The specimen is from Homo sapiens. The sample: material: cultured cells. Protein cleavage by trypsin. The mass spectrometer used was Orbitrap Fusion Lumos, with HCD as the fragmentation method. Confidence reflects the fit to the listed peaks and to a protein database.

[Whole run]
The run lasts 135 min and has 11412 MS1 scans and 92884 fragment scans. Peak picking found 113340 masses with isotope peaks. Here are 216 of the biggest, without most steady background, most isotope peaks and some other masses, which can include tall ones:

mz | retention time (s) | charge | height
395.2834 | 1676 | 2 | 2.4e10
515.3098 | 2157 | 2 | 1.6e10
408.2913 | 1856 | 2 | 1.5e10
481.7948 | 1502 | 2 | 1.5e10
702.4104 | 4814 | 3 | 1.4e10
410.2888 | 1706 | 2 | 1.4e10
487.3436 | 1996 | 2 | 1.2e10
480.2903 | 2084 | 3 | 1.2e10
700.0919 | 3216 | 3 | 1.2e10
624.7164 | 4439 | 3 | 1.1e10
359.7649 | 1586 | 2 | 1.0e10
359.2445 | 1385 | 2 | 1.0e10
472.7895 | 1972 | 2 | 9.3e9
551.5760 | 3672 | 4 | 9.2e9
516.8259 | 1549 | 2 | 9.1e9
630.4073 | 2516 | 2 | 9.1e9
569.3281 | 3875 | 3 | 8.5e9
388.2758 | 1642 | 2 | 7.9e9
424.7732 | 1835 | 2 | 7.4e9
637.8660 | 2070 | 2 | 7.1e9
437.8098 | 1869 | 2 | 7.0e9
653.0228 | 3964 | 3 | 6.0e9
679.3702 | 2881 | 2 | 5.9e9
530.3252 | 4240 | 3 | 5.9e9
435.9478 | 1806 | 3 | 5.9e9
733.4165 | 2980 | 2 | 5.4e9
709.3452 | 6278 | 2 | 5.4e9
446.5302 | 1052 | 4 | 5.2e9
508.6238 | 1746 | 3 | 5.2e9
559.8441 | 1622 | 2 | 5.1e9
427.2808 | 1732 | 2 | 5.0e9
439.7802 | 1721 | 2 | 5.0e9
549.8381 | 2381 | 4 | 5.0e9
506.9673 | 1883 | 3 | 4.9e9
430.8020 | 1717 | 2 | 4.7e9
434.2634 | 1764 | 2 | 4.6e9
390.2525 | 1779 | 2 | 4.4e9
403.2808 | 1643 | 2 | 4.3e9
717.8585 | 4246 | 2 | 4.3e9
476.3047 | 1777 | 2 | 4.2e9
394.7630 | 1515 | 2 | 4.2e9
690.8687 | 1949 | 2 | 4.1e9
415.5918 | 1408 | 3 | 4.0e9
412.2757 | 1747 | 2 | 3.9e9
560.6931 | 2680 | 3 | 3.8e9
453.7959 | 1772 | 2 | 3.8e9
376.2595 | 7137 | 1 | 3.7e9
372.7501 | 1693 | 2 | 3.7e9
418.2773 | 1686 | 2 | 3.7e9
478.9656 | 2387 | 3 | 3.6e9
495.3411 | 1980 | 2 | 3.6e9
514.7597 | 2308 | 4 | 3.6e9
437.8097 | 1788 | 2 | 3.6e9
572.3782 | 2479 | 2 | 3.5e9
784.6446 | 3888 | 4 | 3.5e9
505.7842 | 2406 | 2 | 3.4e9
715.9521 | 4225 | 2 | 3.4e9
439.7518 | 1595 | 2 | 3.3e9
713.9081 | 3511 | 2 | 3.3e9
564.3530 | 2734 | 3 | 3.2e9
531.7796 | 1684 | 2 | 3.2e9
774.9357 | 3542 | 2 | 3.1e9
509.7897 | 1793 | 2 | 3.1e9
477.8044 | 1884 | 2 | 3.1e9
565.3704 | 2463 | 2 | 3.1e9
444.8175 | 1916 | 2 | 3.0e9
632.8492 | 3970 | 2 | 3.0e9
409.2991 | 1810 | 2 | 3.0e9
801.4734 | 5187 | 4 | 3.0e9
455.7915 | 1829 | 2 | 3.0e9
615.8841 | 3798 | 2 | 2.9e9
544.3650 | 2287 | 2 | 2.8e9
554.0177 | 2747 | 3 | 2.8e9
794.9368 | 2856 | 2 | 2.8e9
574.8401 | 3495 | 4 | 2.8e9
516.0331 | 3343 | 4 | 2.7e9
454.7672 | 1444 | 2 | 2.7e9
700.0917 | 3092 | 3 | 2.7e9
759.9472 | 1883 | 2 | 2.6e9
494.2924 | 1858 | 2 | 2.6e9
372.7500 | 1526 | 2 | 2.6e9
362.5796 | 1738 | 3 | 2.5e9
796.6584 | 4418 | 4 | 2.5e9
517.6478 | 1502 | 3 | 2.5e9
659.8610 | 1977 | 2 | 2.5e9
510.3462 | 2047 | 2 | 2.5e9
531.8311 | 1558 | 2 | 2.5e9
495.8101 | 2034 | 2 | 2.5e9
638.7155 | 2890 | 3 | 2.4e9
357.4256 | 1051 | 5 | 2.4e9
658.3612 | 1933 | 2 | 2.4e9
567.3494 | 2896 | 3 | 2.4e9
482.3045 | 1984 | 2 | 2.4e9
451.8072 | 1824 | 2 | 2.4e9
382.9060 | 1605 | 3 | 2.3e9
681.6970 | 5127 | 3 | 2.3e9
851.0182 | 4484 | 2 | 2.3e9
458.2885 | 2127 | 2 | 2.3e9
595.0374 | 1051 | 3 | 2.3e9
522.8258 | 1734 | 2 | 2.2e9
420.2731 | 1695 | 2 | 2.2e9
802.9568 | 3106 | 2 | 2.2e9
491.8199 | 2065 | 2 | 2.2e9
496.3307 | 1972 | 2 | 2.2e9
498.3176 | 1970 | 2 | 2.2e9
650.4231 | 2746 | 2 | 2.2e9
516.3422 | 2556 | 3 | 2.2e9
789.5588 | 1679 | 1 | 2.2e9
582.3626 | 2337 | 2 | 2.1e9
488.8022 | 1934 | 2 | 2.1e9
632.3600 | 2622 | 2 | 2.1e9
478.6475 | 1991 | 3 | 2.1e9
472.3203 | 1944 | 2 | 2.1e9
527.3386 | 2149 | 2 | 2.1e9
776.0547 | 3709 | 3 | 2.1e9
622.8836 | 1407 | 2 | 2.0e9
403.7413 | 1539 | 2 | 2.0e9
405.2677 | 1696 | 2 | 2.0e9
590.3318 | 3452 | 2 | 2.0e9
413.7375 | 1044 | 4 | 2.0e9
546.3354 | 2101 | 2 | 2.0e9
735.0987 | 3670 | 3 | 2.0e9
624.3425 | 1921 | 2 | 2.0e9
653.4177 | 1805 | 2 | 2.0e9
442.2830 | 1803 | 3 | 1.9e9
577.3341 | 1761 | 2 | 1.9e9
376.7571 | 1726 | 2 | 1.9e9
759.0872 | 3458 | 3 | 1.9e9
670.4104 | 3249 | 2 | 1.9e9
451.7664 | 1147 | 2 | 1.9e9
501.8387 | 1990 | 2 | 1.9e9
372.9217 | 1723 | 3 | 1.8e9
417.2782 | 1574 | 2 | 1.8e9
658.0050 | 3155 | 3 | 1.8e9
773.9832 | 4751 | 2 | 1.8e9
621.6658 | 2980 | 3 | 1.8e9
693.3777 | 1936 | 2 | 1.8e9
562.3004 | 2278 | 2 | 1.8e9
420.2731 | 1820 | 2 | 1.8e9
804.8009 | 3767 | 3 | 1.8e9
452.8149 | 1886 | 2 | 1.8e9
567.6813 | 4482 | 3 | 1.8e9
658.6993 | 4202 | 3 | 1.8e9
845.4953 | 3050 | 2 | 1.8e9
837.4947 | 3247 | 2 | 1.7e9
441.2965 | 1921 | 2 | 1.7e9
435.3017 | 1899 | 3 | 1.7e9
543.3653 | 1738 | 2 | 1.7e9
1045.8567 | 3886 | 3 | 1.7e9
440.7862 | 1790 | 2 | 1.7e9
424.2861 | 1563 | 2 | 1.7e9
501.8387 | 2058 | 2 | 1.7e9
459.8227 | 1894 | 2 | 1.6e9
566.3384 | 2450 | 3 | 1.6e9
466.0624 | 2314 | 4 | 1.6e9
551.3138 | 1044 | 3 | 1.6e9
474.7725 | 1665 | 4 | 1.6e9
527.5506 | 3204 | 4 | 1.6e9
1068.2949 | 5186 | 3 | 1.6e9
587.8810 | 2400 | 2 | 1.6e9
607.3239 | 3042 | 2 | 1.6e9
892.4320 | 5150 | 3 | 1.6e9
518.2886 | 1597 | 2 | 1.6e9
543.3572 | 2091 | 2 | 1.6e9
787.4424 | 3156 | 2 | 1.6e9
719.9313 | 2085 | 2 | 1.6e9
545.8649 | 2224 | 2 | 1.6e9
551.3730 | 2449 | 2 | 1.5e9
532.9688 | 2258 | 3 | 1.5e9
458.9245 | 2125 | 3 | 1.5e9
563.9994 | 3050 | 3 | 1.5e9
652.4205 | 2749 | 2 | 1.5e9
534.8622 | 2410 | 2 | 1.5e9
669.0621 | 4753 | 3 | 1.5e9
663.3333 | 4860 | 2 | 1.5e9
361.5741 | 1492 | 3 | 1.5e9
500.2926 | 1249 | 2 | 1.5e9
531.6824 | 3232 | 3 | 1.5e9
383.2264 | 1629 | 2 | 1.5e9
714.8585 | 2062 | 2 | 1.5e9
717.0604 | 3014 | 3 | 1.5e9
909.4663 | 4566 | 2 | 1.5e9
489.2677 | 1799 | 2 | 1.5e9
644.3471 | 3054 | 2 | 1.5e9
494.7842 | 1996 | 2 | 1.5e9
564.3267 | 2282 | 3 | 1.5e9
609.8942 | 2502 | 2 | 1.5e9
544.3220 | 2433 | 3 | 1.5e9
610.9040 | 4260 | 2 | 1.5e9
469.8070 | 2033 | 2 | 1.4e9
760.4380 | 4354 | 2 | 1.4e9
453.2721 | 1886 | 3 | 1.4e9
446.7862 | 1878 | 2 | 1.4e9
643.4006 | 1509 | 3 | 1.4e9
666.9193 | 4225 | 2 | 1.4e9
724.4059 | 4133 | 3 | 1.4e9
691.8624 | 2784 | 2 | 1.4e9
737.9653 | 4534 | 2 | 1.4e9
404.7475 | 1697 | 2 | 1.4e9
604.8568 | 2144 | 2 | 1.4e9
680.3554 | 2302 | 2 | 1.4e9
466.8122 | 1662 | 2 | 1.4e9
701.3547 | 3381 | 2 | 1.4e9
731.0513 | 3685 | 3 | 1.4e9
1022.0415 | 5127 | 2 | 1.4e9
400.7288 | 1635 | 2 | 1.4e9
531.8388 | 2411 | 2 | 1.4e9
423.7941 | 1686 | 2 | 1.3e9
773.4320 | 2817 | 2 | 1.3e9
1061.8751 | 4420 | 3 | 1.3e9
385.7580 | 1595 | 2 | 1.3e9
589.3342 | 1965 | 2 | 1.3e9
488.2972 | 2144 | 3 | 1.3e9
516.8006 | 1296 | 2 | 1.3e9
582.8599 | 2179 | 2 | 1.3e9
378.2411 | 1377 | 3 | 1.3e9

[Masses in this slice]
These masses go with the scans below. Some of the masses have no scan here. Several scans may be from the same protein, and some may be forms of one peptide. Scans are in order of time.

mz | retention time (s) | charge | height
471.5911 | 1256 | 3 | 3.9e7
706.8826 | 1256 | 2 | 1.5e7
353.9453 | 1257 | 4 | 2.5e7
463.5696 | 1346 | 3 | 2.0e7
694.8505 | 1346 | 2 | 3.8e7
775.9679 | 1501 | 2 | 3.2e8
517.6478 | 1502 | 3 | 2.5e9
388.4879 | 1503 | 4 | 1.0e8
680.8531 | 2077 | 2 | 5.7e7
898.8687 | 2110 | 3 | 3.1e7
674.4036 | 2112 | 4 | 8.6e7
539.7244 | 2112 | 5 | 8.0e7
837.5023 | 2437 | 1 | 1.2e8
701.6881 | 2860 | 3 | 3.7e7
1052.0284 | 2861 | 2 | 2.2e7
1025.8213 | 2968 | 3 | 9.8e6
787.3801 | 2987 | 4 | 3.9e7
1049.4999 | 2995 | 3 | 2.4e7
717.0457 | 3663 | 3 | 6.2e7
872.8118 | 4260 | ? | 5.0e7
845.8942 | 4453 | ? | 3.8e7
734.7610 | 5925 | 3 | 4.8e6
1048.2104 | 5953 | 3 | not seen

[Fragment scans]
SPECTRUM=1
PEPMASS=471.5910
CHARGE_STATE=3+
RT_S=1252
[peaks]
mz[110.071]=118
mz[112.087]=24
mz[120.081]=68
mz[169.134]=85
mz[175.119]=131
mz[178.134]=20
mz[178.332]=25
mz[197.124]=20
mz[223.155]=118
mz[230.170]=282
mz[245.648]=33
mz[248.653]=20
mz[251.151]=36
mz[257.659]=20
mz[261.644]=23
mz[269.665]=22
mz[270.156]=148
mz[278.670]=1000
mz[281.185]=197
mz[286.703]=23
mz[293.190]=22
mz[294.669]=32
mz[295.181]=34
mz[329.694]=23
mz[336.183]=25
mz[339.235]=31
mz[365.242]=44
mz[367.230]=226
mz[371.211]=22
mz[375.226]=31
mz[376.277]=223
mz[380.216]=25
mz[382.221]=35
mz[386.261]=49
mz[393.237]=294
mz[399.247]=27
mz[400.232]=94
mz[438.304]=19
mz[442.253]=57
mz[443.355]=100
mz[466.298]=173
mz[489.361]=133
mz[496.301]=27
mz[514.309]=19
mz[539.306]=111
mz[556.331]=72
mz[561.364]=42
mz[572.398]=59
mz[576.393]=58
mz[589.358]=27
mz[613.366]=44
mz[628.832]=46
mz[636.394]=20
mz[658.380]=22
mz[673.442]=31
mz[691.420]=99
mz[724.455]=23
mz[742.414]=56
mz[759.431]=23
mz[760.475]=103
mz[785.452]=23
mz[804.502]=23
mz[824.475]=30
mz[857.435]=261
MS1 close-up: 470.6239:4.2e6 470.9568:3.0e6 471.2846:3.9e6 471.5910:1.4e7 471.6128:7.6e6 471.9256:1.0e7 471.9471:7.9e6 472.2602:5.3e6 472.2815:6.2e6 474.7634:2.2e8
Candidate: [TMT6plex]-HVFEDPQRR
How sure: high
Also possible: none close
Peak labels: [(110.071, "Imm-H"), (112.087, "Imm-R-NH3"), (120.081, "Imm-F"), (175.119, "y1"), (230.170, "intact tag"), (270.156, "y4-NH3++"), (278.670, "y4++"), (336.183, "y5++"), (339.235, "a1"), (367.230, "b1"), (382.221, "internal PQR"), (438.304, "a2"), (442.253, "y3-NH3"), (466.298, "b2"), (539.306, "y4-NH3"), (556.331, "y4"), (613.366, "b3"), (742.414, "b4"), (857.435, "b5")]

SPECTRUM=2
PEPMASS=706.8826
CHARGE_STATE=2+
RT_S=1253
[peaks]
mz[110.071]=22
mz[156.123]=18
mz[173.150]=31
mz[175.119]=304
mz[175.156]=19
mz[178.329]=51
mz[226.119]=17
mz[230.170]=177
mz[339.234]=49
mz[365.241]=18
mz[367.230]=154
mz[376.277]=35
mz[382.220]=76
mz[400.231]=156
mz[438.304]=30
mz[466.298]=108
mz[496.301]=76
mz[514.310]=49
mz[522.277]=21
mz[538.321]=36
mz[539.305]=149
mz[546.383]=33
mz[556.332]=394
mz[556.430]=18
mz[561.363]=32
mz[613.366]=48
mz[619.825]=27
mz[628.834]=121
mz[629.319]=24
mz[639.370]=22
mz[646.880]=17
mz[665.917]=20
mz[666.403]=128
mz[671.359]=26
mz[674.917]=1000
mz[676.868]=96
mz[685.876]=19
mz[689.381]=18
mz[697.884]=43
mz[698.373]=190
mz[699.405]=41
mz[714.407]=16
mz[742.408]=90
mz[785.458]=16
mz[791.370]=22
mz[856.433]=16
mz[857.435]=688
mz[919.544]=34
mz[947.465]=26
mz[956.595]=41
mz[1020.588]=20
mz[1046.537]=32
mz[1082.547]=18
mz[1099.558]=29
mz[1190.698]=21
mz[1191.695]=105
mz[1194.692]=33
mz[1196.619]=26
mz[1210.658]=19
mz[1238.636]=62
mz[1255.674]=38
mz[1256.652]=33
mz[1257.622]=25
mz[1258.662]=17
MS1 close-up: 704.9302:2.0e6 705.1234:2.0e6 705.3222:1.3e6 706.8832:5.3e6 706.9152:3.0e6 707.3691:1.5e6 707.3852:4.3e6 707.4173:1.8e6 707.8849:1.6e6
Same neutral mass as scan 1, in a different charge state and at about the same time. The peaks in common include that scan's b1, b2, b3, b4, b5, y1 and y4.
Candidate: [TMT6plex]-HVFEDPQRR
How sure: high
Also possible: none close
Peak labels: [(110.071, "Imm-H"), (175.119, "y1"), (226.119, "internal PQ"), (230.170, "intact tag"), (339.234, "a1"), (367.230, "b1"), (382.220, "internal PQR"), (438.304, "a2"), (466.298, "b2"), (538.321, "y4-H2O"), (539.305, "y4-NH3"), (556.332, "y4"), (613.366, "b3"), (619.825, "b8++"), (671.359, "y5"), (697.884, "precursor-H2O++"), (698.373, "precursor-NH3++"), (742.408, "b4"), (857.435, "b5"), (947.465, "y7"), (1046.537, "y8"), (1082.547, "b7"), (1210.658, "a8"), (1238.636, "b8")]

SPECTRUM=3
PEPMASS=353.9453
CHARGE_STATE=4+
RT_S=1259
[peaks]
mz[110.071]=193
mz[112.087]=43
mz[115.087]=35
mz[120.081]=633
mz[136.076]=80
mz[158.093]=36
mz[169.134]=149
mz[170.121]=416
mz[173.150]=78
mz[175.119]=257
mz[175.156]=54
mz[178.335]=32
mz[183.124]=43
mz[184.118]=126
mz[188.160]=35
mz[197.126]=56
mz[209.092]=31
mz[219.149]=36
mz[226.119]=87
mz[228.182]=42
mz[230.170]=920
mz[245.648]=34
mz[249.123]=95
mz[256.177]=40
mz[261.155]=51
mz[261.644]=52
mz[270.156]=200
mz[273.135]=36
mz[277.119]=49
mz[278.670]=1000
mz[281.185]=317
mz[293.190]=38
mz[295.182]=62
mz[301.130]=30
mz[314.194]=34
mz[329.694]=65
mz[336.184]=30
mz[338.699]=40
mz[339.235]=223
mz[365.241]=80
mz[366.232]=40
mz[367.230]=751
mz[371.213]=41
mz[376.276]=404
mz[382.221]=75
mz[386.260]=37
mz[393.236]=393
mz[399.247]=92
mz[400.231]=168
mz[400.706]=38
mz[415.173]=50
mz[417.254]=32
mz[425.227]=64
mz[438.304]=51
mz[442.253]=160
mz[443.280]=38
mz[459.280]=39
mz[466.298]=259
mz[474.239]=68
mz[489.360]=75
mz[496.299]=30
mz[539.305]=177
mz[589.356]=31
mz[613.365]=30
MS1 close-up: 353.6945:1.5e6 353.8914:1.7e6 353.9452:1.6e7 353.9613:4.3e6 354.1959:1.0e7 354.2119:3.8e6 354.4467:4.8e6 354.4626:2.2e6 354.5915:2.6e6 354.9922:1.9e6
The same neutral mass as scan 1, in a different charge state and at about the same time. Recurring here: scan 1's b1, b2, b3, y1, y4++ and y5++.
Candidate: [TMT6plex]-HVFEDPQRR
How sure: high
Also possible: none close
Peak labels: [(110.071, "Imm-H"), (112.087, "Imm-R-NH3"), (120.081, "Imm-F"), (158.093, "y1-NH3"), (175.119, "y1"), (184.118, "b1++"), (226.119, "internal PQ"), (230.170, "intact tag"), (249.123, "internal FE-CO"), (270.156, "y4-NH3++"), (277.119, "internal FE"), (278.670, "y4++"), (314.194, "y2-NH3"), (336.184, "y5++"), (339.235, "a1"), (367.230, "b1"), (382.221, "internal PQR"), (400.706, "y6++"), (438.304, "a2"), (442.253, "y3-NH3"), (459.280, "y3"), (466.298, "b2"), (474.239, "y7++"), (539.305, "y4-NH3"), (613.365, "b3")]

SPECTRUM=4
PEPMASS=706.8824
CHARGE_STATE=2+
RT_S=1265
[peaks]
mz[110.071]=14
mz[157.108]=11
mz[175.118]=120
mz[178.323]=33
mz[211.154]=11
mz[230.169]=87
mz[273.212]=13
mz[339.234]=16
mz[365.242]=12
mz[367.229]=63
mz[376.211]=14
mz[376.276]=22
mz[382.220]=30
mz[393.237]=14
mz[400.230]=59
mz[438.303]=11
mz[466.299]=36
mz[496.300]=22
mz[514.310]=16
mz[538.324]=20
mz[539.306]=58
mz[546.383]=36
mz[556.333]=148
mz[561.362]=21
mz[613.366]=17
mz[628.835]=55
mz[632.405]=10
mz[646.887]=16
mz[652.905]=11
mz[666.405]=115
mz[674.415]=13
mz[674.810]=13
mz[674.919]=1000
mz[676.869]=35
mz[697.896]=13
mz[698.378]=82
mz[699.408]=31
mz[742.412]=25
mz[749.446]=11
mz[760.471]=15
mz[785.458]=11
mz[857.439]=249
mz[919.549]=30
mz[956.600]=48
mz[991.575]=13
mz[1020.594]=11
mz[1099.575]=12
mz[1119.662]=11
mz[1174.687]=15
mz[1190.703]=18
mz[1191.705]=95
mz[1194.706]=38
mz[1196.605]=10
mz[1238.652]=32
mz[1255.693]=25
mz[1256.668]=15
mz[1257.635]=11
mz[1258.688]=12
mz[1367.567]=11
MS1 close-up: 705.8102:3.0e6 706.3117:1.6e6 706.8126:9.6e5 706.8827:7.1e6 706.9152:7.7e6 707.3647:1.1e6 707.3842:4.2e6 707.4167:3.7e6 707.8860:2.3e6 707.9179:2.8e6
The same precursor as scan 2 and at about the same time. The peaks in common include that scan's b1, b2, b3, b4, b5, b8, y1 and y4.
Candidate: [TMT6plex]-HVFEDPQRR
How sure: high
Also possible: none close
Peak labels: [(110.071, "Imm-H"), (157.108, "y1-H2O"), (175.118, "y1"), (230.169, "intact tag"), (339.234, "a1"), (367.229, "b1"), (382.220, "internal PQR"), (438.303, "a2"), (466.299, "b2"), (538.324, "y4-H2O"), (539.306, "y4-NH3"), (556.333, "y4"), (613.366, "b3"), (698.378, "precursor-NH3++"), (742.412, "b4"), (857.439, "b5"), (1238.652, "b8")]

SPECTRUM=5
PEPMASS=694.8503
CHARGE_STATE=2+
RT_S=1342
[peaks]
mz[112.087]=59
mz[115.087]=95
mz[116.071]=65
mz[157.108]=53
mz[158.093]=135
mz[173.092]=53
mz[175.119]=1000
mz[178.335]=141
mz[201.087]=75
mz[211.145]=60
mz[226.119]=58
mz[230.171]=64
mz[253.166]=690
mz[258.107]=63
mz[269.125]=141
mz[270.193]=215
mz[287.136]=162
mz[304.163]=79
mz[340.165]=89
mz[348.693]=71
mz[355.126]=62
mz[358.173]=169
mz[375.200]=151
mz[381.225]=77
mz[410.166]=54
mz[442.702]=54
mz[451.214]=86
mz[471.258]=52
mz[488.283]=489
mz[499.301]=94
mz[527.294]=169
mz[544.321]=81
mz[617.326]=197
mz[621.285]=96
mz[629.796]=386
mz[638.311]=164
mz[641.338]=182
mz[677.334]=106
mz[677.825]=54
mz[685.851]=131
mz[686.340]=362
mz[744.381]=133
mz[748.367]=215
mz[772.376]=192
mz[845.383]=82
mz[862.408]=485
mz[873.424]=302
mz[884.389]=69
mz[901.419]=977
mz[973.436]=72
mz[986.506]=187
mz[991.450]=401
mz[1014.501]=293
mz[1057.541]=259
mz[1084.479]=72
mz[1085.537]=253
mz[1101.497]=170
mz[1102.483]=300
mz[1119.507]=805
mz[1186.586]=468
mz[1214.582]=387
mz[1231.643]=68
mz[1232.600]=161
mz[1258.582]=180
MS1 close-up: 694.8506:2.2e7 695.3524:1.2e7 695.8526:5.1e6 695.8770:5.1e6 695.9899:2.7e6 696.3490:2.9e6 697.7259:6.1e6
Candidate: LRQENMELAER
How sure: high
Also possible: none close
Peak labels: [(112.087, "Imm-R-NH3"), (157.108, "y1-H2O"), (158.093, "y1-NH3"), (173.092, "internal AE-CO"), (175.119, "y1"), (201.087, "internal AE"), (253.166, "b2-NH3"), (258.107, "internal QE"), (270.193, "b2"), (287.136, "y2-NH3"), (304.163, "y2"), (358.173, "y3-NH3"), (375.200, "y3"), (381.225, "b3-NH3"), (442.702, "b7-NH3++"), (451.214, "b7++"), (471.258, "y4-NH3"), (488.283, "y4"), (499.301, "a4"), (527.294, "b4"), (617.326, "y5"), (629.796, "y10-NH3++"), (638.311, "y10++"), (641.338, "b5"), (685.851, "precursor-H2O++"), (686.340, "precursor-NH3++"), (744.381, "a6"), (748.367, "y6"), (772.376, "b6"), (845.383, "y7-NH3"), (862.408, "y7"), (873.424, "a7"), (884.389, "b7-NH3"), (901.419, "b7"), (973.436, "y8-H2O"), (986.506, "a8"), (991.450, "y8"), (1014.501, "b8"), (1057.541, "a9"), (1085.537, "b9"), (1101.497, "y9-H2O"), (1102.483, "y9-NH3"), (1119.507, "y9"), (1186.586, "a10"), (1214.582, "b10"), (1258.582, "y10-NH3")]

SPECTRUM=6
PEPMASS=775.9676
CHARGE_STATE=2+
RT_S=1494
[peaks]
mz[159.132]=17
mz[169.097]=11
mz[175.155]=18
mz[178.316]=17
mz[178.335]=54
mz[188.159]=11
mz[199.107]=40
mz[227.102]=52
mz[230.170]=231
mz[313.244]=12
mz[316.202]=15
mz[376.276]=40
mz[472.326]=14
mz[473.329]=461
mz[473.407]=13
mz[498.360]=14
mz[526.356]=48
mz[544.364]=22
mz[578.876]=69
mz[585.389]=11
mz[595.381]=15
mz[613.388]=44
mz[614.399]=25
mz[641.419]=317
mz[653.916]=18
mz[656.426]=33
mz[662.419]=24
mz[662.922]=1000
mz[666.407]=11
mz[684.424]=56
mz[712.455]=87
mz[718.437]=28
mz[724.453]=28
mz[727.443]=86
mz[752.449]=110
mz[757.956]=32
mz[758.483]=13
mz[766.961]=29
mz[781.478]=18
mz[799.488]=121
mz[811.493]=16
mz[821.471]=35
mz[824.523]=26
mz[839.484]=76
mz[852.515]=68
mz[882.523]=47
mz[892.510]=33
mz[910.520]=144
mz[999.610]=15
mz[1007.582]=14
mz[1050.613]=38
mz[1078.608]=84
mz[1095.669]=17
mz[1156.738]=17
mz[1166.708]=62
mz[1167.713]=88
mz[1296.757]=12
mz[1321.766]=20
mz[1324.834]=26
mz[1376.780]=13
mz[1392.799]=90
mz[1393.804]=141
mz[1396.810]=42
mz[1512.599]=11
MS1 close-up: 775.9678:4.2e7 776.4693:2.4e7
Candidate: PEPAK[TMT6plex]SAPAPK[TMT6plex]
How sure: high
Also possible: none close
Peak labels: [(169.097, "internal PA"), (199.107, "a2"), (227.102, "b2"), (230.170, "intact tag"), (376.276, "y1"), (473.329, "y2"), (526.356, "y3-H2O"), (544.364, "y3"), (578.876, "y7++"), (613.388, "internal PAK[TMT6plex]S"), (614.399, "y8++"), (641.419, "y4"), (653.916, "y9-H2O++"), (662.922, "y9++"), (684.424, "internal PAK[TMT6plex]SA"), (712.455, "y5"), (718.437, "y10-H2O++"), (724.453, "a5"), (727.443, "y10++"), (752.449, "b5"), (766.961, "precursor-H2O++"), (781.478, "y6-H2O"), (799.488, "y6"), (811.493, "a6"), (821.471, "b6-H2O"), (839.484, "b6"), (882.523, "a7"), (892.510, "b7-H2O"), (910.520, "b7"), (1050.613, "a9"), (1078.608, "b9"), (1156.738, "y7"), (1324.834, "y9")]

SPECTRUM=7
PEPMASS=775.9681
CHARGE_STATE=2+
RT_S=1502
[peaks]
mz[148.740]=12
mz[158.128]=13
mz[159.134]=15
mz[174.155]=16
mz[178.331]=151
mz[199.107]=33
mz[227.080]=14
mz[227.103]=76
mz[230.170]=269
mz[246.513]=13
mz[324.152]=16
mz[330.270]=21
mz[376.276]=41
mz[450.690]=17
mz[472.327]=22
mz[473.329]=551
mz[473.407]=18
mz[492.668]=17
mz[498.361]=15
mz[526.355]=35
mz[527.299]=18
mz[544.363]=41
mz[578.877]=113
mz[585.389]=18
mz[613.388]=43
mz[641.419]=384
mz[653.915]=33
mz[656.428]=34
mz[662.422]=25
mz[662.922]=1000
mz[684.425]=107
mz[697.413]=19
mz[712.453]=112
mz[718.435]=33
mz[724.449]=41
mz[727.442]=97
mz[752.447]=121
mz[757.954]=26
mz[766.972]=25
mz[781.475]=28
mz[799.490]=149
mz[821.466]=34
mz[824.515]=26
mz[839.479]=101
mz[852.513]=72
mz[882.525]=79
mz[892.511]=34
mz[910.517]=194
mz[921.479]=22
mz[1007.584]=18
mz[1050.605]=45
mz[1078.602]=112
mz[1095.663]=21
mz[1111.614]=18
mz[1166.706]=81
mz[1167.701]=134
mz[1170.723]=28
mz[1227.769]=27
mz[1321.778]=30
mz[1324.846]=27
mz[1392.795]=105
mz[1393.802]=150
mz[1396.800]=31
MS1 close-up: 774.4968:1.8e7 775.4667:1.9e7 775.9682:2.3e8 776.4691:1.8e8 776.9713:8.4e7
The same precursor as scan 6 and at about the same time. The peaks in common include that scan's y3, y4, y5, y6, y7++, y9, y9++ and y10++.
Candidate: PEPAK[TMT6plex]SAPAPK[TMT6plex]
How sure: high
Also possible: none close
Peak labels: [(199.107, "a2"), (227.103, "b2"), (230.170, "intact tag"), (324.152, "b3"), (376.276, "y1"), (473.329, "y2"), (526.355, "y3-H2O"), (544.363, "y3"), (578.877, "y7++"), (613.388, "internal PAK[TMT6plex]S"), (641.419, "y4"), (653.915, "y9-H2O++"), (662.922, "y9++"), (684.425, "internal PAK[TMT6plex]SA"), (712.453, "y5"), (718.435, "y10-H2O++"), (727.442, "y10++"), (752.447, "b5"), (766.972, "precursor-H2O++"), (781.475, "y6-H2O"), (799.490, "y6"), (821.466, "b6-H2O"), (839.479, "b6"), (882.525, "a7"), (892.511, "b7-H2O"), (910.517, "b7"), (1007.584, "b8"), (1078.602, "b9"), (1227.769, "y8"), (1324.846, "y9")]

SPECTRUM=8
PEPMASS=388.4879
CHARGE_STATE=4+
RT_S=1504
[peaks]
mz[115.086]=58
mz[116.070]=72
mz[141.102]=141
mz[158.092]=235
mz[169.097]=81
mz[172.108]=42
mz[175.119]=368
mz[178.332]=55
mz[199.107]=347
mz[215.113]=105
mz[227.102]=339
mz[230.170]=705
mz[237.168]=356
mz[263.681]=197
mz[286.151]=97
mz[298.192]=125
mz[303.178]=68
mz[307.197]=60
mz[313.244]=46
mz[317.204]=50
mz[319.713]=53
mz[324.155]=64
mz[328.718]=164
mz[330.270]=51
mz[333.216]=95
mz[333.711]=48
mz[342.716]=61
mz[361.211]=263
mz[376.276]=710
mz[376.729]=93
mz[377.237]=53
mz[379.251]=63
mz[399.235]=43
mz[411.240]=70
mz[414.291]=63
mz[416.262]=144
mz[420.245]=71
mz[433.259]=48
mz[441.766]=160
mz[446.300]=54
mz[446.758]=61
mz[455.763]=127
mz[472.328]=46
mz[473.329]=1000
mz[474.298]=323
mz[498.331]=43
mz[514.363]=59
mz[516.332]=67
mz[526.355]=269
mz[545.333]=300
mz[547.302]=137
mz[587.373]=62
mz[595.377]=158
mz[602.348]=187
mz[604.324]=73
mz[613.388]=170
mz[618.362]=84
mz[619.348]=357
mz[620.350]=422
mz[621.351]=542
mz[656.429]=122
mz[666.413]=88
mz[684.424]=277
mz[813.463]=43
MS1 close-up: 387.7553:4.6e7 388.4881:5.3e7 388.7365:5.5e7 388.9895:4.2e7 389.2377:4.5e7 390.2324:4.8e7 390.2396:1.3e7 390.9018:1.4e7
The same neutral mass as scan 7, in a different charge state and at about the same time. Recurring here: that scan's b2, b3, y1 and y2.
Candidate: PEPAK[TMT6plex]SAPAPK[TMT6plex]
How sure: high
Also possible: none close
Peak labels: [(199.107, "a2"), (227.102, "b2"), (230.170, "intact tag"), (237.168, "y2++"), (324.155, "b3"), (376.276, "y1"), (376.729, "b5++"), (411.240, "b6-H2O++"), (420.245, "b6++"), (446.758, "b7-H2O++"), (455.763, "b7++"), (473.329, "y2"), (516.332, "internal AK[TMT6plex]S"), (526.355, "y3-H2O"), (587.373, "internal AK[TMT6plex]SA"), (613.388, "internal PAK[TMT6plex]S"), (684.424, "internal PAK[TMT6plex]SA")]

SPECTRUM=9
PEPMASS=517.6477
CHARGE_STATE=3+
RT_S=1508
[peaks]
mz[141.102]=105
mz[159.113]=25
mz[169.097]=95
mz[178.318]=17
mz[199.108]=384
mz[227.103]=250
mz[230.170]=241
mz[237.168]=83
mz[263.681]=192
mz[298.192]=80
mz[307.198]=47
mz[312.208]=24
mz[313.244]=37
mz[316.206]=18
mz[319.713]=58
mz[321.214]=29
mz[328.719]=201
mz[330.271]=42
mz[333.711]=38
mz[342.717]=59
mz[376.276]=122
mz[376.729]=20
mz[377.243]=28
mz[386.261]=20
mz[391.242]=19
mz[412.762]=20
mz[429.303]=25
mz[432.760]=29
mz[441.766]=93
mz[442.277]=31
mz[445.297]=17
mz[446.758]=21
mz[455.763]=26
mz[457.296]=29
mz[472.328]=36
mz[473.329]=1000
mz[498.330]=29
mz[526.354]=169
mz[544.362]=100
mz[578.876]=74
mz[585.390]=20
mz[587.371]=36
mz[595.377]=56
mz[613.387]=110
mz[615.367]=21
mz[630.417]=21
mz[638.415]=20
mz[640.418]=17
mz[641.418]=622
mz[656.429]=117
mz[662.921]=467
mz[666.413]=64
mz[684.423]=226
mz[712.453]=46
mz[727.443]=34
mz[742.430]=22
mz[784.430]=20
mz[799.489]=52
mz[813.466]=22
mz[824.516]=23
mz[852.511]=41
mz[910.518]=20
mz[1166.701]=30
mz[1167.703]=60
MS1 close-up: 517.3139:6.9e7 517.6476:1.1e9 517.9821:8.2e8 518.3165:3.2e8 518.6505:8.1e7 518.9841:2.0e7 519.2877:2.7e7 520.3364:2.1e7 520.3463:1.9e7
The same neutral mass as scan 7, in a different charge state and at about the same time. Recurring here: scan 7's y2, y3, y4, y5, y6, y7++, y9++ and y10++.
Candidate: PEPAK[TMT6plex]SAPAPK[TMT6plex]
How sure: high
Also possible: none close
Peak labels: [(141.102, "internal PA-CO"), (169.097, "internal PA"), (199.108, "a2"), (227.103, "b2"), (230.170, "intact tag"), (237.168, "y2++"), (321.214, "y4++"), (376.276, "y1"), (376.729, "b5++"), (391.242, "y6-H2O++"), (429.303, "internal AK[TMT6plex]"), (445.297, "internal K[TMT6plex]S"), (446.758, "b7-H2O++"), (455.763, "b7++"), (473.329, "y2"), (526.354, "y3-H2O"), (544.362, "y3"), (578.876, "y7++"), (587.371, "internal AK[TMT6plex]SA"), (613.387, "internal PAK[TMT6plex]S"), (641.418, "y4"), (662.921, "y9++"), (684.423, "internal PAK[TMT6plex]SA"), (712.453, "y5"), (727.443, "y10++"), (799.489, "y6"), (910.518, "b7")]

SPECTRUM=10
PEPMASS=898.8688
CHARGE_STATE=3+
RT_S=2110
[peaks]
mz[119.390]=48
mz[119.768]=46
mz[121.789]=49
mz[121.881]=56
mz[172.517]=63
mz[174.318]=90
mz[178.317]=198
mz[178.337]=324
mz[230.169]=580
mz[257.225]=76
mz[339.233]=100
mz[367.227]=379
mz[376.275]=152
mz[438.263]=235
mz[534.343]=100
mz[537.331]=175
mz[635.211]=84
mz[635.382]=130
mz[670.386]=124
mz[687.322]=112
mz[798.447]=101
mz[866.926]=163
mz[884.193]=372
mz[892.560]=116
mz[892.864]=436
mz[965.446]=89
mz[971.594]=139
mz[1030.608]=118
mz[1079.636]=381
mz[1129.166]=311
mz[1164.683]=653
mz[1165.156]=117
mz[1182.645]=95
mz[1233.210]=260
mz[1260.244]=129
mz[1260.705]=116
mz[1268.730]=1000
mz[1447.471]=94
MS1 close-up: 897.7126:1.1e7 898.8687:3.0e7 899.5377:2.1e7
Candidate: [TMT6plex]-HAVSEGTK[TMT6plex]AVTK[TMT6plex]YTSAK[TMT6plex]
How sure: high
Also possible: none close
Peak labels: [(230.169, "intact tag"), (339.233, "a1"), (367.227, "b1"), (376.275, "y1"), (438.263, "b2"), (534.343, "y3"), (537.331, "b3"), (635.382, "y4"), (670.386, "b9++"), (798.447, "y5"), (892.560, "y10++"), (892.864, "precursor-H2O+++"), (971.594, "y12++"), (1030.608, "b13++"), (1079.636, "y14++"), (1129.166, "y15++"), (1164.683, "y16++"), (1268.730, "b8")]

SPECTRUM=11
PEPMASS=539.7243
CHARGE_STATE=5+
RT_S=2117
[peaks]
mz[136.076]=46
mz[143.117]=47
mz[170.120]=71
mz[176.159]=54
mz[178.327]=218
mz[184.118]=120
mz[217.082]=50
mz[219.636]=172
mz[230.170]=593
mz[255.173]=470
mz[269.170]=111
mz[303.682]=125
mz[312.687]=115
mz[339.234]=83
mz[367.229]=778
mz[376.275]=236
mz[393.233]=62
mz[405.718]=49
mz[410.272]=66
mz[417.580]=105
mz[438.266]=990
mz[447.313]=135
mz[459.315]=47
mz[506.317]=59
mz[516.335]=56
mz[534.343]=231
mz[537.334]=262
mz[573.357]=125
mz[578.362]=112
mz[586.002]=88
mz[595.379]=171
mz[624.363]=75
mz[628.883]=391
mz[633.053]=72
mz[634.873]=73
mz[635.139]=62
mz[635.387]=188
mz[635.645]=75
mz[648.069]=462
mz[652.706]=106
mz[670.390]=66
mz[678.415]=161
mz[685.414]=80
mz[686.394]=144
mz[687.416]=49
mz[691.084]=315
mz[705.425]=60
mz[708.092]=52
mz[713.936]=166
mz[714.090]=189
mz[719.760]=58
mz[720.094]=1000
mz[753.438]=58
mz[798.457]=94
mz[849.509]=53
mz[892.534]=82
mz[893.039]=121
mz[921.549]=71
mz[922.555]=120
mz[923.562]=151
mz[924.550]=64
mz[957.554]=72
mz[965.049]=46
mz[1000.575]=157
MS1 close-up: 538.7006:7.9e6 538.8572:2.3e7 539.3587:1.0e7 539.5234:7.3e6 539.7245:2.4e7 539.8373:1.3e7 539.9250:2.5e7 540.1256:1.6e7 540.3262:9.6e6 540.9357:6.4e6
Same neutral mass as scan 10, in a different charge state and at about the same time. The peaks in common include scan 10's b1, b2, b3, b9++, y1, y3, y4 and y5.
Candidate: [TMT6plex]-HAVSEGTK[TMT6plex]AVTK[TMT6plex]YTSAK[TMT6plex]
How sure: high
Also possible: none close
Peak labels: [(136.076, "Imm-Y"), (184.118, "b1++"), (217.082, "internal SE"), (219.636, "b2++"), (230.170, "intact tag"), (269.170, "b3++"), (303.682, "b4-H2O++"), (312.687, "b4++"), (339.234, "a1"), (367.229, "b1"), (376.275, "y1"), (405.718, "b6++"), (410.272, "a2"), (438.266, "b2"), (447.313, "y2"), (459.315, "internal TK[TMT6plex]"), (516.335, "y3-H2O"), (534.343, "y3"), (537.334, "b3"), (578.362, "y6++"), (595.379, "y10+++"), (624.363, "b4"), (628.883, "y7++"), (633.053, "b12+++"), (634.873, "b8++"), (635.387, "y4"), (648.069, "y12+++"), (670.390, "b9++"), (678.415, "y8++"), (691.084, "y13+++"), (705.425, "y9-NH3++"), (713.936, "y9++"), (720.094, "y14+++"), (798.457, "y5")]

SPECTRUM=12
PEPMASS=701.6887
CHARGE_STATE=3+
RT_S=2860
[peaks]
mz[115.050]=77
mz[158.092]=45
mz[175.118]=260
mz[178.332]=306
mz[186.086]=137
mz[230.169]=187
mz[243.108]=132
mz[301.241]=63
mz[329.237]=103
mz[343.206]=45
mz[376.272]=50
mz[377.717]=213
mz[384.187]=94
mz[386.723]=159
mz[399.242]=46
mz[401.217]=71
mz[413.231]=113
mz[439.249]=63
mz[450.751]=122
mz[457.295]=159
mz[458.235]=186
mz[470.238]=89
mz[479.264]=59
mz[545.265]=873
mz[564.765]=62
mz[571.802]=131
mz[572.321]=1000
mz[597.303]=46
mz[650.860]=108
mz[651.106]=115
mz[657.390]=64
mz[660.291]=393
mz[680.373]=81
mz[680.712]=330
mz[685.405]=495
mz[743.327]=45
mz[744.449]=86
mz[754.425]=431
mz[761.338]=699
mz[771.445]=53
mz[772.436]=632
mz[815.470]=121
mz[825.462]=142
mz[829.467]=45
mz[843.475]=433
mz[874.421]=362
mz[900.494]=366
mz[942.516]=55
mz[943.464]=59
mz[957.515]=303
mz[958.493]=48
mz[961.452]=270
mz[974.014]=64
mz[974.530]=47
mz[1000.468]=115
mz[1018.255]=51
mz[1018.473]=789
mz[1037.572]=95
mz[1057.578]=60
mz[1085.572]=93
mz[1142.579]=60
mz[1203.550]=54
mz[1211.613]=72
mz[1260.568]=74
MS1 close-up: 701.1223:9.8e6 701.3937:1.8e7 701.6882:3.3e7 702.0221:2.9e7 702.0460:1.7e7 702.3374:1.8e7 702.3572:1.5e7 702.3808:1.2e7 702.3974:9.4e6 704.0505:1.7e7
Candidate: [TMT6plex]-VQDLSAGGQGSLTDSGPER
How sure: high
Also possible: none close
Peak labels: [(115.050, "internal GG"), (158.092, "y1-NH3"), (175.118, "y1"), (186.086, "internal GQ"), (230.169, "intact tag"), (243.108, "internal GGQ"), (301.241, "a1"), (329.237, "b1"), (384.187, "y3-NH3"), (401.217, "y3"), (457.295, "b2"), (458.235, "y4"), (545.265, "y5"), (564.765, "y11-H2O++"), (572.321, "b3"), (660.291, "y6"), (685.405, "b4"), (743.327, "y7-H2O"), (754.425, "b5-H2O"), (761.338, "y7"), (772.436, "b5"), (825.462, "b6-H2O"), (843.475, "b6"), (874.421, "y8"), (900.494, "b7"), (957.515, "b8"), (961.452, "y9"), (1000.468, "y10-H2O"), (1018.473, "y10"), (1057.578, "a9"), (1085.572, "b9"), (1203.550, "y12"), (1211.613, "b11-H2O"), (1260.568, "y13")]

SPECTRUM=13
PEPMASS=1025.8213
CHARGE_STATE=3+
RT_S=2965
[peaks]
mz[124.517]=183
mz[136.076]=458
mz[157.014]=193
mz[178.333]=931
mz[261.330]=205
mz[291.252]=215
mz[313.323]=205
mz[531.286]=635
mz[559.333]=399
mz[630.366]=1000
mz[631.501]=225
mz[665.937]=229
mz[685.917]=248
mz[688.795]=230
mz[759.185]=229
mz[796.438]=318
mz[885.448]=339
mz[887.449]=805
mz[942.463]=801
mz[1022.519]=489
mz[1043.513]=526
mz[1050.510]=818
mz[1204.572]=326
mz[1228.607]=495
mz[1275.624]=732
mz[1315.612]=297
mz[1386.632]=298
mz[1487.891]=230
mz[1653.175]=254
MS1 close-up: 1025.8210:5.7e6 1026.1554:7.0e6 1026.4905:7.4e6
Candidate: [TMT6plex]-VTEAPC[Carbamidomethyl]YPGAPSTEASGQTGPQEPTSAR
How sure: fairly high
Also possible: none close
Peak labels: [(136.076, "Imm-Y"), (531.286, "y5"), (559.333, "b3"), (630.366, "b4"), (885.448, "y8"), (887.449, "b6"), (942.463, "y9"), (1022.519, "a7"), (1043.513, "y10"), (1050.510, "b7"), (1204.572, "b9"), (1228.607, "y12"), (1275.624, "b10"), (1315.612, "y13")]

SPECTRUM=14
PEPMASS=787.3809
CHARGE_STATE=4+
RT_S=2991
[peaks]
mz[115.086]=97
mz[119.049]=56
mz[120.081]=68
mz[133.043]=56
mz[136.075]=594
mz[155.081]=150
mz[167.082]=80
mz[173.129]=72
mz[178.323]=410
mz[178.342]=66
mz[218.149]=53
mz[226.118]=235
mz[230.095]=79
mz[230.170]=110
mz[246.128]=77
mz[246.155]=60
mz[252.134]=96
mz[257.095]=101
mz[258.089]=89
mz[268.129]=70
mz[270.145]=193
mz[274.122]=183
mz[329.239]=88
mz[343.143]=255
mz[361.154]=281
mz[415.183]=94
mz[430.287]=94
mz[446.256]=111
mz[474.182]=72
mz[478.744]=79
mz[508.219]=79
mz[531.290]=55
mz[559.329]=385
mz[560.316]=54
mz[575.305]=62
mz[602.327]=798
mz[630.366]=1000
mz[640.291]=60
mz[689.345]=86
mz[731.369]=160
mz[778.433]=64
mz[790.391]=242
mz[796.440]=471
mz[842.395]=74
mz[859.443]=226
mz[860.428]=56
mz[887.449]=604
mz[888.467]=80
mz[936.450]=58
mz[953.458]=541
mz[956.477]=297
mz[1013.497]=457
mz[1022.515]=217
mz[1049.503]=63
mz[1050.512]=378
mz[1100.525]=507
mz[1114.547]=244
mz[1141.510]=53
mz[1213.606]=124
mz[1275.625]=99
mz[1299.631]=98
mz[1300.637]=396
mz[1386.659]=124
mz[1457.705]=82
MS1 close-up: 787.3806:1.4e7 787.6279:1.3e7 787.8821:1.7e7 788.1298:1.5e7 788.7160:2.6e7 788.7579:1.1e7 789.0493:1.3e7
Relative to scan 13, the neutral mass is about 71.05 Da heavier. Recurring here: that scan's b3, b4, b6, b7 and b10. Moved by the same mass: that scan's y5 to 602.327 (y6 here), y9 to 1013.497 (y10 here), y10 to 1114.547 (y11 here), y12 to 1299.631 (y13 here), y13 to 1386.659 (y14 here).
Candidate: [TMT6plex]-VTEAPC[Carbamidomethyl]YPGAPSTEASGQTGPQEPTSARA
How sure: high
Also possible: none close
Peak labels: [(133.043, "Imm-C(cam)"), (136.075, "Imm-Y"), (155.081, "internal PG"), (226.118, "internal PQ"), (230.095, "internal PC[Carbamidomethyl]-CO"), (230.170, "intact tag"), (246.155, "y2"), (258.089, "internal PC[Carbamidomethyl]"), (329.239, "b1"), (415.183, "internal PSTE"), (430.287, "b2"), (478.744, "y9++"), (559.329, "b3"), (602.327, "y6"), (630.366, "b4"), (640.291, "internal PQEPTS"), (731.369, "y7"), (842.395, "y8-NH3"), (887.449, "b6"), (936.450, "y19++"), (956.477, "y9"), (1013.497, "y10"), (1022.515, "a7"), (1049.503, "precursor+++"), (1050.512, "b7"), (1114.547, "y11"), (1275.625, "b10"), (1299.631, "y13"), (1386.659, "y14"), (1457.705, "y15")]

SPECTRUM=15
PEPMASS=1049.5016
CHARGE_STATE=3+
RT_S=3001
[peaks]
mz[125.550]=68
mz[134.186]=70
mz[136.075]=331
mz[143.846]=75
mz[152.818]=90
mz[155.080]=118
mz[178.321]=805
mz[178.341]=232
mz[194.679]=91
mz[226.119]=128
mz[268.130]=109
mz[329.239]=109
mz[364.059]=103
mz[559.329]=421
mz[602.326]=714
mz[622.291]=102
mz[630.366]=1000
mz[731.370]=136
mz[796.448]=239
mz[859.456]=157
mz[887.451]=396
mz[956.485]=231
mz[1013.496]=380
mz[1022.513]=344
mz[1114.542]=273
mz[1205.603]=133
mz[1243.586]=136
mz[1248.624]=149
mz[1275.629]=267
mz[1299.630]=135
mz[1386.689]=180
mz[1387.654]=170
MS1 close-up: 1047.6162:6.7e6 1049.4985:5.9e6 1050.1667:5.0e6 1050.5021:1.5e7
Same neutral mass as scan 14, at another charge and at about the same time. The peaks in common include that scan's b6, b10, y6, y7, y9, y10, y11 and y13.
Candidate: [TMT6plex]-VTEAPC[Carbamidomethyl]YPGAPSTEASGQTGPQEPTSARA
How sure: fairly high
Also possible: none close
Peak labels: [(136.075, "Imm-Y"), (155.080, "internal PG"), (226.119, "internal PQ"), (329.239, "b1"), (559.329, "b3"), (602.326, "y6"), (630.366, "b4"), (731.370, "y7"), (859.456, "a6"), (887.451, "b6"), (956.485, "y9"), (1013.496, "y10"), (1114.542, "y11"), (1275.629, "b10"), (1299.630, "y13")]

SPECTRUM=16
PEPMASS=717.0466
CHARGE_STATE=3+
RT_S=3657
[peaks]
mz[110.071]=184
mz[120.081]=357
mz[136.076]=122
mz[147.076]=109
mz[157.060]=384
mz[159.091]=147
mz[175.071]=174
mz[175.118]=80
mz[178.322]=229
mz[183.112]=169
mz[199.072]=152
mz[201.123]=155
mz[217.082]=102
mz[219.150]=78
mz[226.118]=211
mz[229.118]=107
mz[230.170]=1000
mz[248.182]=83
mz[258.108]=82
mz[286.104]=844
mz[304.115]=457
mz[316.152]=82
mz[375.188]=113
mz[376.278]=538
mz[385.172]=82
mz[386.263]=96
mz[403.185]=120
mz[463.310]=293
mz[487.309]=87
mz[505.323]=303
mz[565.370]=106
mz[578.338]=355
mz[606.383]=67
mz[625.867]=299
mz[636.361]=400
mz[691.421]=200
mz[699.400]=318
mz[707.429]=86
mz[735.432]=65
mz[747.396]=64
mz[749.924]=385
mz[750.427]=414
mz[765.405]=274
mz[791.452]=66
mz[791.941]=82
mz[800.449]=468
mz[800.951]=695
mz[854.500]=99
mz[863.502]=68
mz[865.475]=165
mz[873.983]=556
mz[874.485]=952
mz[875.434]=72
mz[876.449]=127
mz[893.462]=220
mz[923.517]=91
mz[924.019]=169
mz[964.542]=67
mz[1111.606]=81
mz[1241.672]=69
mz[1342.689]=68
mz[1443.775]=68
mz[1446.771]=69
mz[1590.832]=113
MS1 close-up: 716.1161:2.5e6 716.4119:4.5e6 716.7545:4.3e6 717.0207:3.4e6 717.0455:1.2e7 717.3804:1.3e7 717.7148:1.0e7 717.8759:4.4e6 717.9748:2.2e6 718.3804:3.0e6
Candidate: SSEVFTTFK[TMT6plex]QEMEK[TMT6plex]
How sure: high
Also possible: none close
Peak labels: [(120.081, "Imm-F"), (147.076, "a2"), (157.060, "b2-H2O"), (175.071, "b2"), (199.072, "internal SE-H2O"), (201.123, "internal EV-CO"), (217.082, "internal SE"), (229.118, "internal EV"), (230.170, "intact tag"), (258.108, "internal QE"), (286.104, "b3-H2O"), (304.115, "b3"), (316.152, "internal SEV"), (375.188, "a4"), (376.278, "y1"), (385.172, "b4-H2O"), (403.185, "b4"), (487.309, "y2-H2O"), (505.323, "y2"), (606.383, "internal TFK[TMT6plex]"), (625.867, "y6++"), (636.361, "y3"), (699.400, "y7++"), (707.429, "internal TTFK[TMT6plex]"), (747.396, "y4-H2O"), (749.924, "y8++"), (750.427, "y8++ isotope"), (765.405, "y4"), (791.941, "y9-NH3++"), (800.449, "y9++"), (800.951, "y9++ isotope"), (865.475, "y10-NH3++"), (873.983, "y10++"), (874.485, "y10++ isotope"), (893.462, "y5"), (923.517, "y11++"), (924.019, "y11++ isotope")]

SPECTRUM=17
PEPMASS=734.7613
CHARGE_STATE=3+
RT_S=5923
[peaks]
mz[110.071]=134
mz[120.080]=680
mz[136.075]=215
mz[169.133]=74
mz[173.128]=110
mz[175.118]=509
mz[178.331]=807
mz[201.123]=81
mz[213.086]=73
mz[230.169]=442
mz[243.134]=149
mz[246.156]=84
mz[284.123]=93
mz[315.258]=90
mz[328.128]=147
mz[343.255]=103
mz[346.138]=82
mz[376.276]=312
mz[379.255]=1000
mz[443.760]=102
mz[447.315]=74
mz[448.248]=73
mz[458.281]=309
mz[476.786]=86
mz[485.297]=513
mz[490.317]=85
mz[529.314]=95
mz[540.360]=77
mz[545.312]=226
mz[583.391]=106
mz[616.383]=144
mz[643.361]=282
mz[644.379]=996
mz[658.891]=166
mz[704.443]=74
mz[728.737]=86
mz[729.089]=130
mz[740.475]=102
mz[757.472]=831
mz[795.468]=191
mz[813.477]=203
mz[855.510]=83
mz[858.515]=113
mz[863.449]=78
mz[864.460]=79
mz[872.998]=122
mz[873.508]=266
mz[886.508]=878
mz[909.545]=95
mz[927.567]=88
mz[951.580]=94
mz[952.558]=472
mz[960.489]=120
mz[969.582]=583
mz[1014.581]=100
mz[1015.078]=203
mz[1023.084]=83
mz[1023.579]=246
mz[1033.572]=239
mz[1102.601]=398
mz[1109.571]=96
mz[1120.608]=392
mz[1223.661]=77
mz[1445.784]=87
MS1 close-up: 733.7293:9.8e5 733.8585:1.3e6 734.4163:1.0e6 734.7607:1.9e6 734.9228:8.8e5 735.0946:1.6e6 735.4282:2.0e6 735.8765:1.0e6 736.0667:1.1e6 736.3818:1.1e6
Candidate: [TMT6plex]-LDSVIEFSIPDSLLIRR
How sure: high
Also possible: none close
Peak labels: [(120.080, "Imm-F"), (173.128, "internal SI-CO"), (175.118, "y1"), (201.123, "internal SI"), (213.086, "internal PD"), (230.169, "intact tag"), (243.134, "internal IE"), (315.258, "a1"), (343.255, "b1"), (379.255, "y6++"), (458.281, "b2"), (476.786, "y8-NH3++"), (485.297, "y8++"), (540.360, "y4-NH3"), (545.312, "b3"), (616.383, "a4"), (644.379, "b4"), (658.891, "y11++"), (729.089, "precursor-NH3+++"), (740.475, "y6-NH3"), (757.472, "b5"), (855.510, "y7-NH3"), (858.515, "a6"), (872.998, "y15++"), (886.508, "b6"), (951.580, "y8-H2O"), (952.558, "y8-NH3"), (969.582, "y8"), (1014.581, "b16++"), (1015.078, "b16++ isotope"), (1033.572, "b7"), (1102.601, "b8-H2O"), (1120.608, "b8"), (1445.784, "b11")]

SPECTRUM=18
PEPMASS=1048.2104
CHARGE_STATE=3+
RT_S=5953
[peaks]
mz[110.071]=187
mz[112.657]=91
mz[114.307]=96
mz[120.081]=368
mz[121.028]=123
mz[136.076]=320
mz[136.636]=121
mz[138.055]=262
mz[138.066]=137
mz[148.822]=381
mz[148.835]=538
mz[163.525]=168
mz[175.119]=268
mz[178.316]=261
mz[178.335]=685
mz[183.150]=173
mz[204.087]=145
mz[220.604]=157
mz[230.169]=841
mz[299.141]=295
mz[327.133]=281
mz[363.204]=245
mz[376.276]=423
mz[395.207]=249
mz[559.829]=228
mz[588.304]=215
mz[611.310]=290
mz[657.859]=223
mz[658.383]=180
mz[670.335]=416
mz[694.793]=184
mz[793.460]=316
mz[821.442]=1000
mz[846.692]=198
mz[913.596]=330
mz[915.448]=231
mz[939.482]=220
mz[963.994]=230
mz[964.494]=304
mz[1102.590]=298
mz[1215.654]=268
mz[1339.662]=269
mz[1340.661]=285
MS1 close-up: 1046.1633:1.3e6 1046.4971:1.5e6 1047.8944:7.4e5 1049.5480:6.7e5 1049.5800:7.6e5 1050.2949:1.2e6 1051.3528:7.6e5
Candidate: [TMT6plex]-MYSPIPPSLPPPAPQ[Deamidated]PPLYYPVDGYR
How sure: low
Also possible: [TMT6plex]-MYSPIPPSLPPPAPQPPLYYPVDGYR picked at isotope +1 [very low]
Deamidation and a 13C precursor both add about 1 Da.
Peak labels under the best match: [(136.076, "Imm-Y"), (175.119, "y1"), (230.169, "intact tag"), (363.204, "internal PPPA"), (395.207, "y3"), (611.310, "b3"), (670.335, "y11++"), (821.442, "b5"), (964.494, "y17++"), (1102.590, "b8"), (1215.654, "b9"), (1339.662, "y11"), (1340.661, "y11 isotope")]

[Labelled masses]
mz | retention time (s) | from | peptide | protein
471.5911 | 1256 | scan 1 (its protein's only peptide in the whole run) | [TMT6plex]-HVFEDPQRR | PEG10 (rests on one peptide)
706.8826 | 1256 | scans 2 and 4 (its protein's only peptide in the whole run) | [TMT6plex]-HVFEDPQRR | PEG10 (rests on one peptide)
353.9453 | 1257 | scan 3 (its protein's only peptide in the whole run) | [TMT6plex]-HVFEDPQRR | PEG10 (rests on one peptide)
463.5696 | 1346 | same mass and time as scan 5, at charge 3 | LRQENMELAER | TXLNA
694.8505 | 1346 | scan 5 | LRQENMELAER | TXLNA
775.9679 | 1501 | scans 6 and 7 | PEPAK[TMT6plex]SAPAPK[TMT6plex] | H2BC12 (or a close relative)
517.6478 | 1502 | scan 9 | PEPAK[TMT6plex]SAPAPK[TMT6plex] | H2BC12 (or a close relative)
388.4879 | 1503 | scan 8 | PEPAK[TMT6plex]SAPAPK[TMT6plex] | H2BC12 (or a close relative)
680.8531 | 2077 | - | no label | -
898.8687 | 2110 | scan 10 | [TMT6plex]-HAVSEGTK[TMT6plex]AVTK[TMT6plex]YTSAK[TMT6plex] | H2BC12 (or a close relative)
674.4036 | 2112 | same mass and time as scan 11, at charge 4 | [TMT6plex]-HAVSEGTK[TMT6plex]AVTK[TMT6plex]YTSAK[TMT6plex] | H2BC12 (or a close relative)
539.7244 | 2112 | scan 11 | [TMT6plex]-HAVSEGTK[TMT6plex]AVTK[TMT6plex]YTSAK[TMT6plex] | H2BC12 (or a close relative)
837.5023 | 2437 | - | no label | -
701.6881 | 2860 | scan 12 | [TMT6plex]-VQDLSAGGQGSLTDSGPER | TXLNA
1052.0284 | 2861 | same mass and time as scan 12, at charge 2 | [TMT6plex]-VQDLSAGGQGSLTDSGPER | TXLNA
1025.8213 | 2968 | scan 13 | [TMT6plex]-VTEAPC[Carbamidomethyl]YPGAPSTEASGQTGPQEPTSAR | TXLNA
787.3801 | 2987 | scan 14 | [TMT6plex]-VTEAPC[Carbamidomethyl]YPGAPSTEASGQTGPQEPTSARA | TXLNA
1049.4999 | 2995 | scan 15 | [TMT6plex]-VTEAPC[Carbamidomethyl]YPGAPSTEASGQTGPQEPTSARA | TXLNA
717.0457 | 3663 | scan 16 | SSEVFTTFK[TMT6plex]QEMEK[TMT6plex] | TXLNA
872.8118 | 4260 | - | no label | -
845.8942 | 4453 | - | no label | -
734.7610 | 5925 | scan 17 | [TMT6plex]-LDSVIEFSIPDSLLIRR | AK2
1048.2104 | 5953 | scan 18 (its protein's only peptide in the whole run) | [TMT6plex]-MYSPIPPSLPPPAPQ[Deamidated]PPLYYPVDGYR (uncertain) | PEG10, if the peptide is right (rests on one peptide)

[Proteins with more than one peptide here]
- Scans 5, 12, 13, 14, 15 and 16: 5 peptides of Alpha-taxilin (TXLNA, P40222). These scans cover residues 298-308, 404-417, 485-503 and 518-546 of its 546 residues.
- Scans 6, 7, 8, 9, 10 and 11: 2 peptides of Histone H2B type 1-K (H2BC12, O60814). These scans cover residues 2-12 and 110-126 of its 126 residues. Each could also come from a close relative.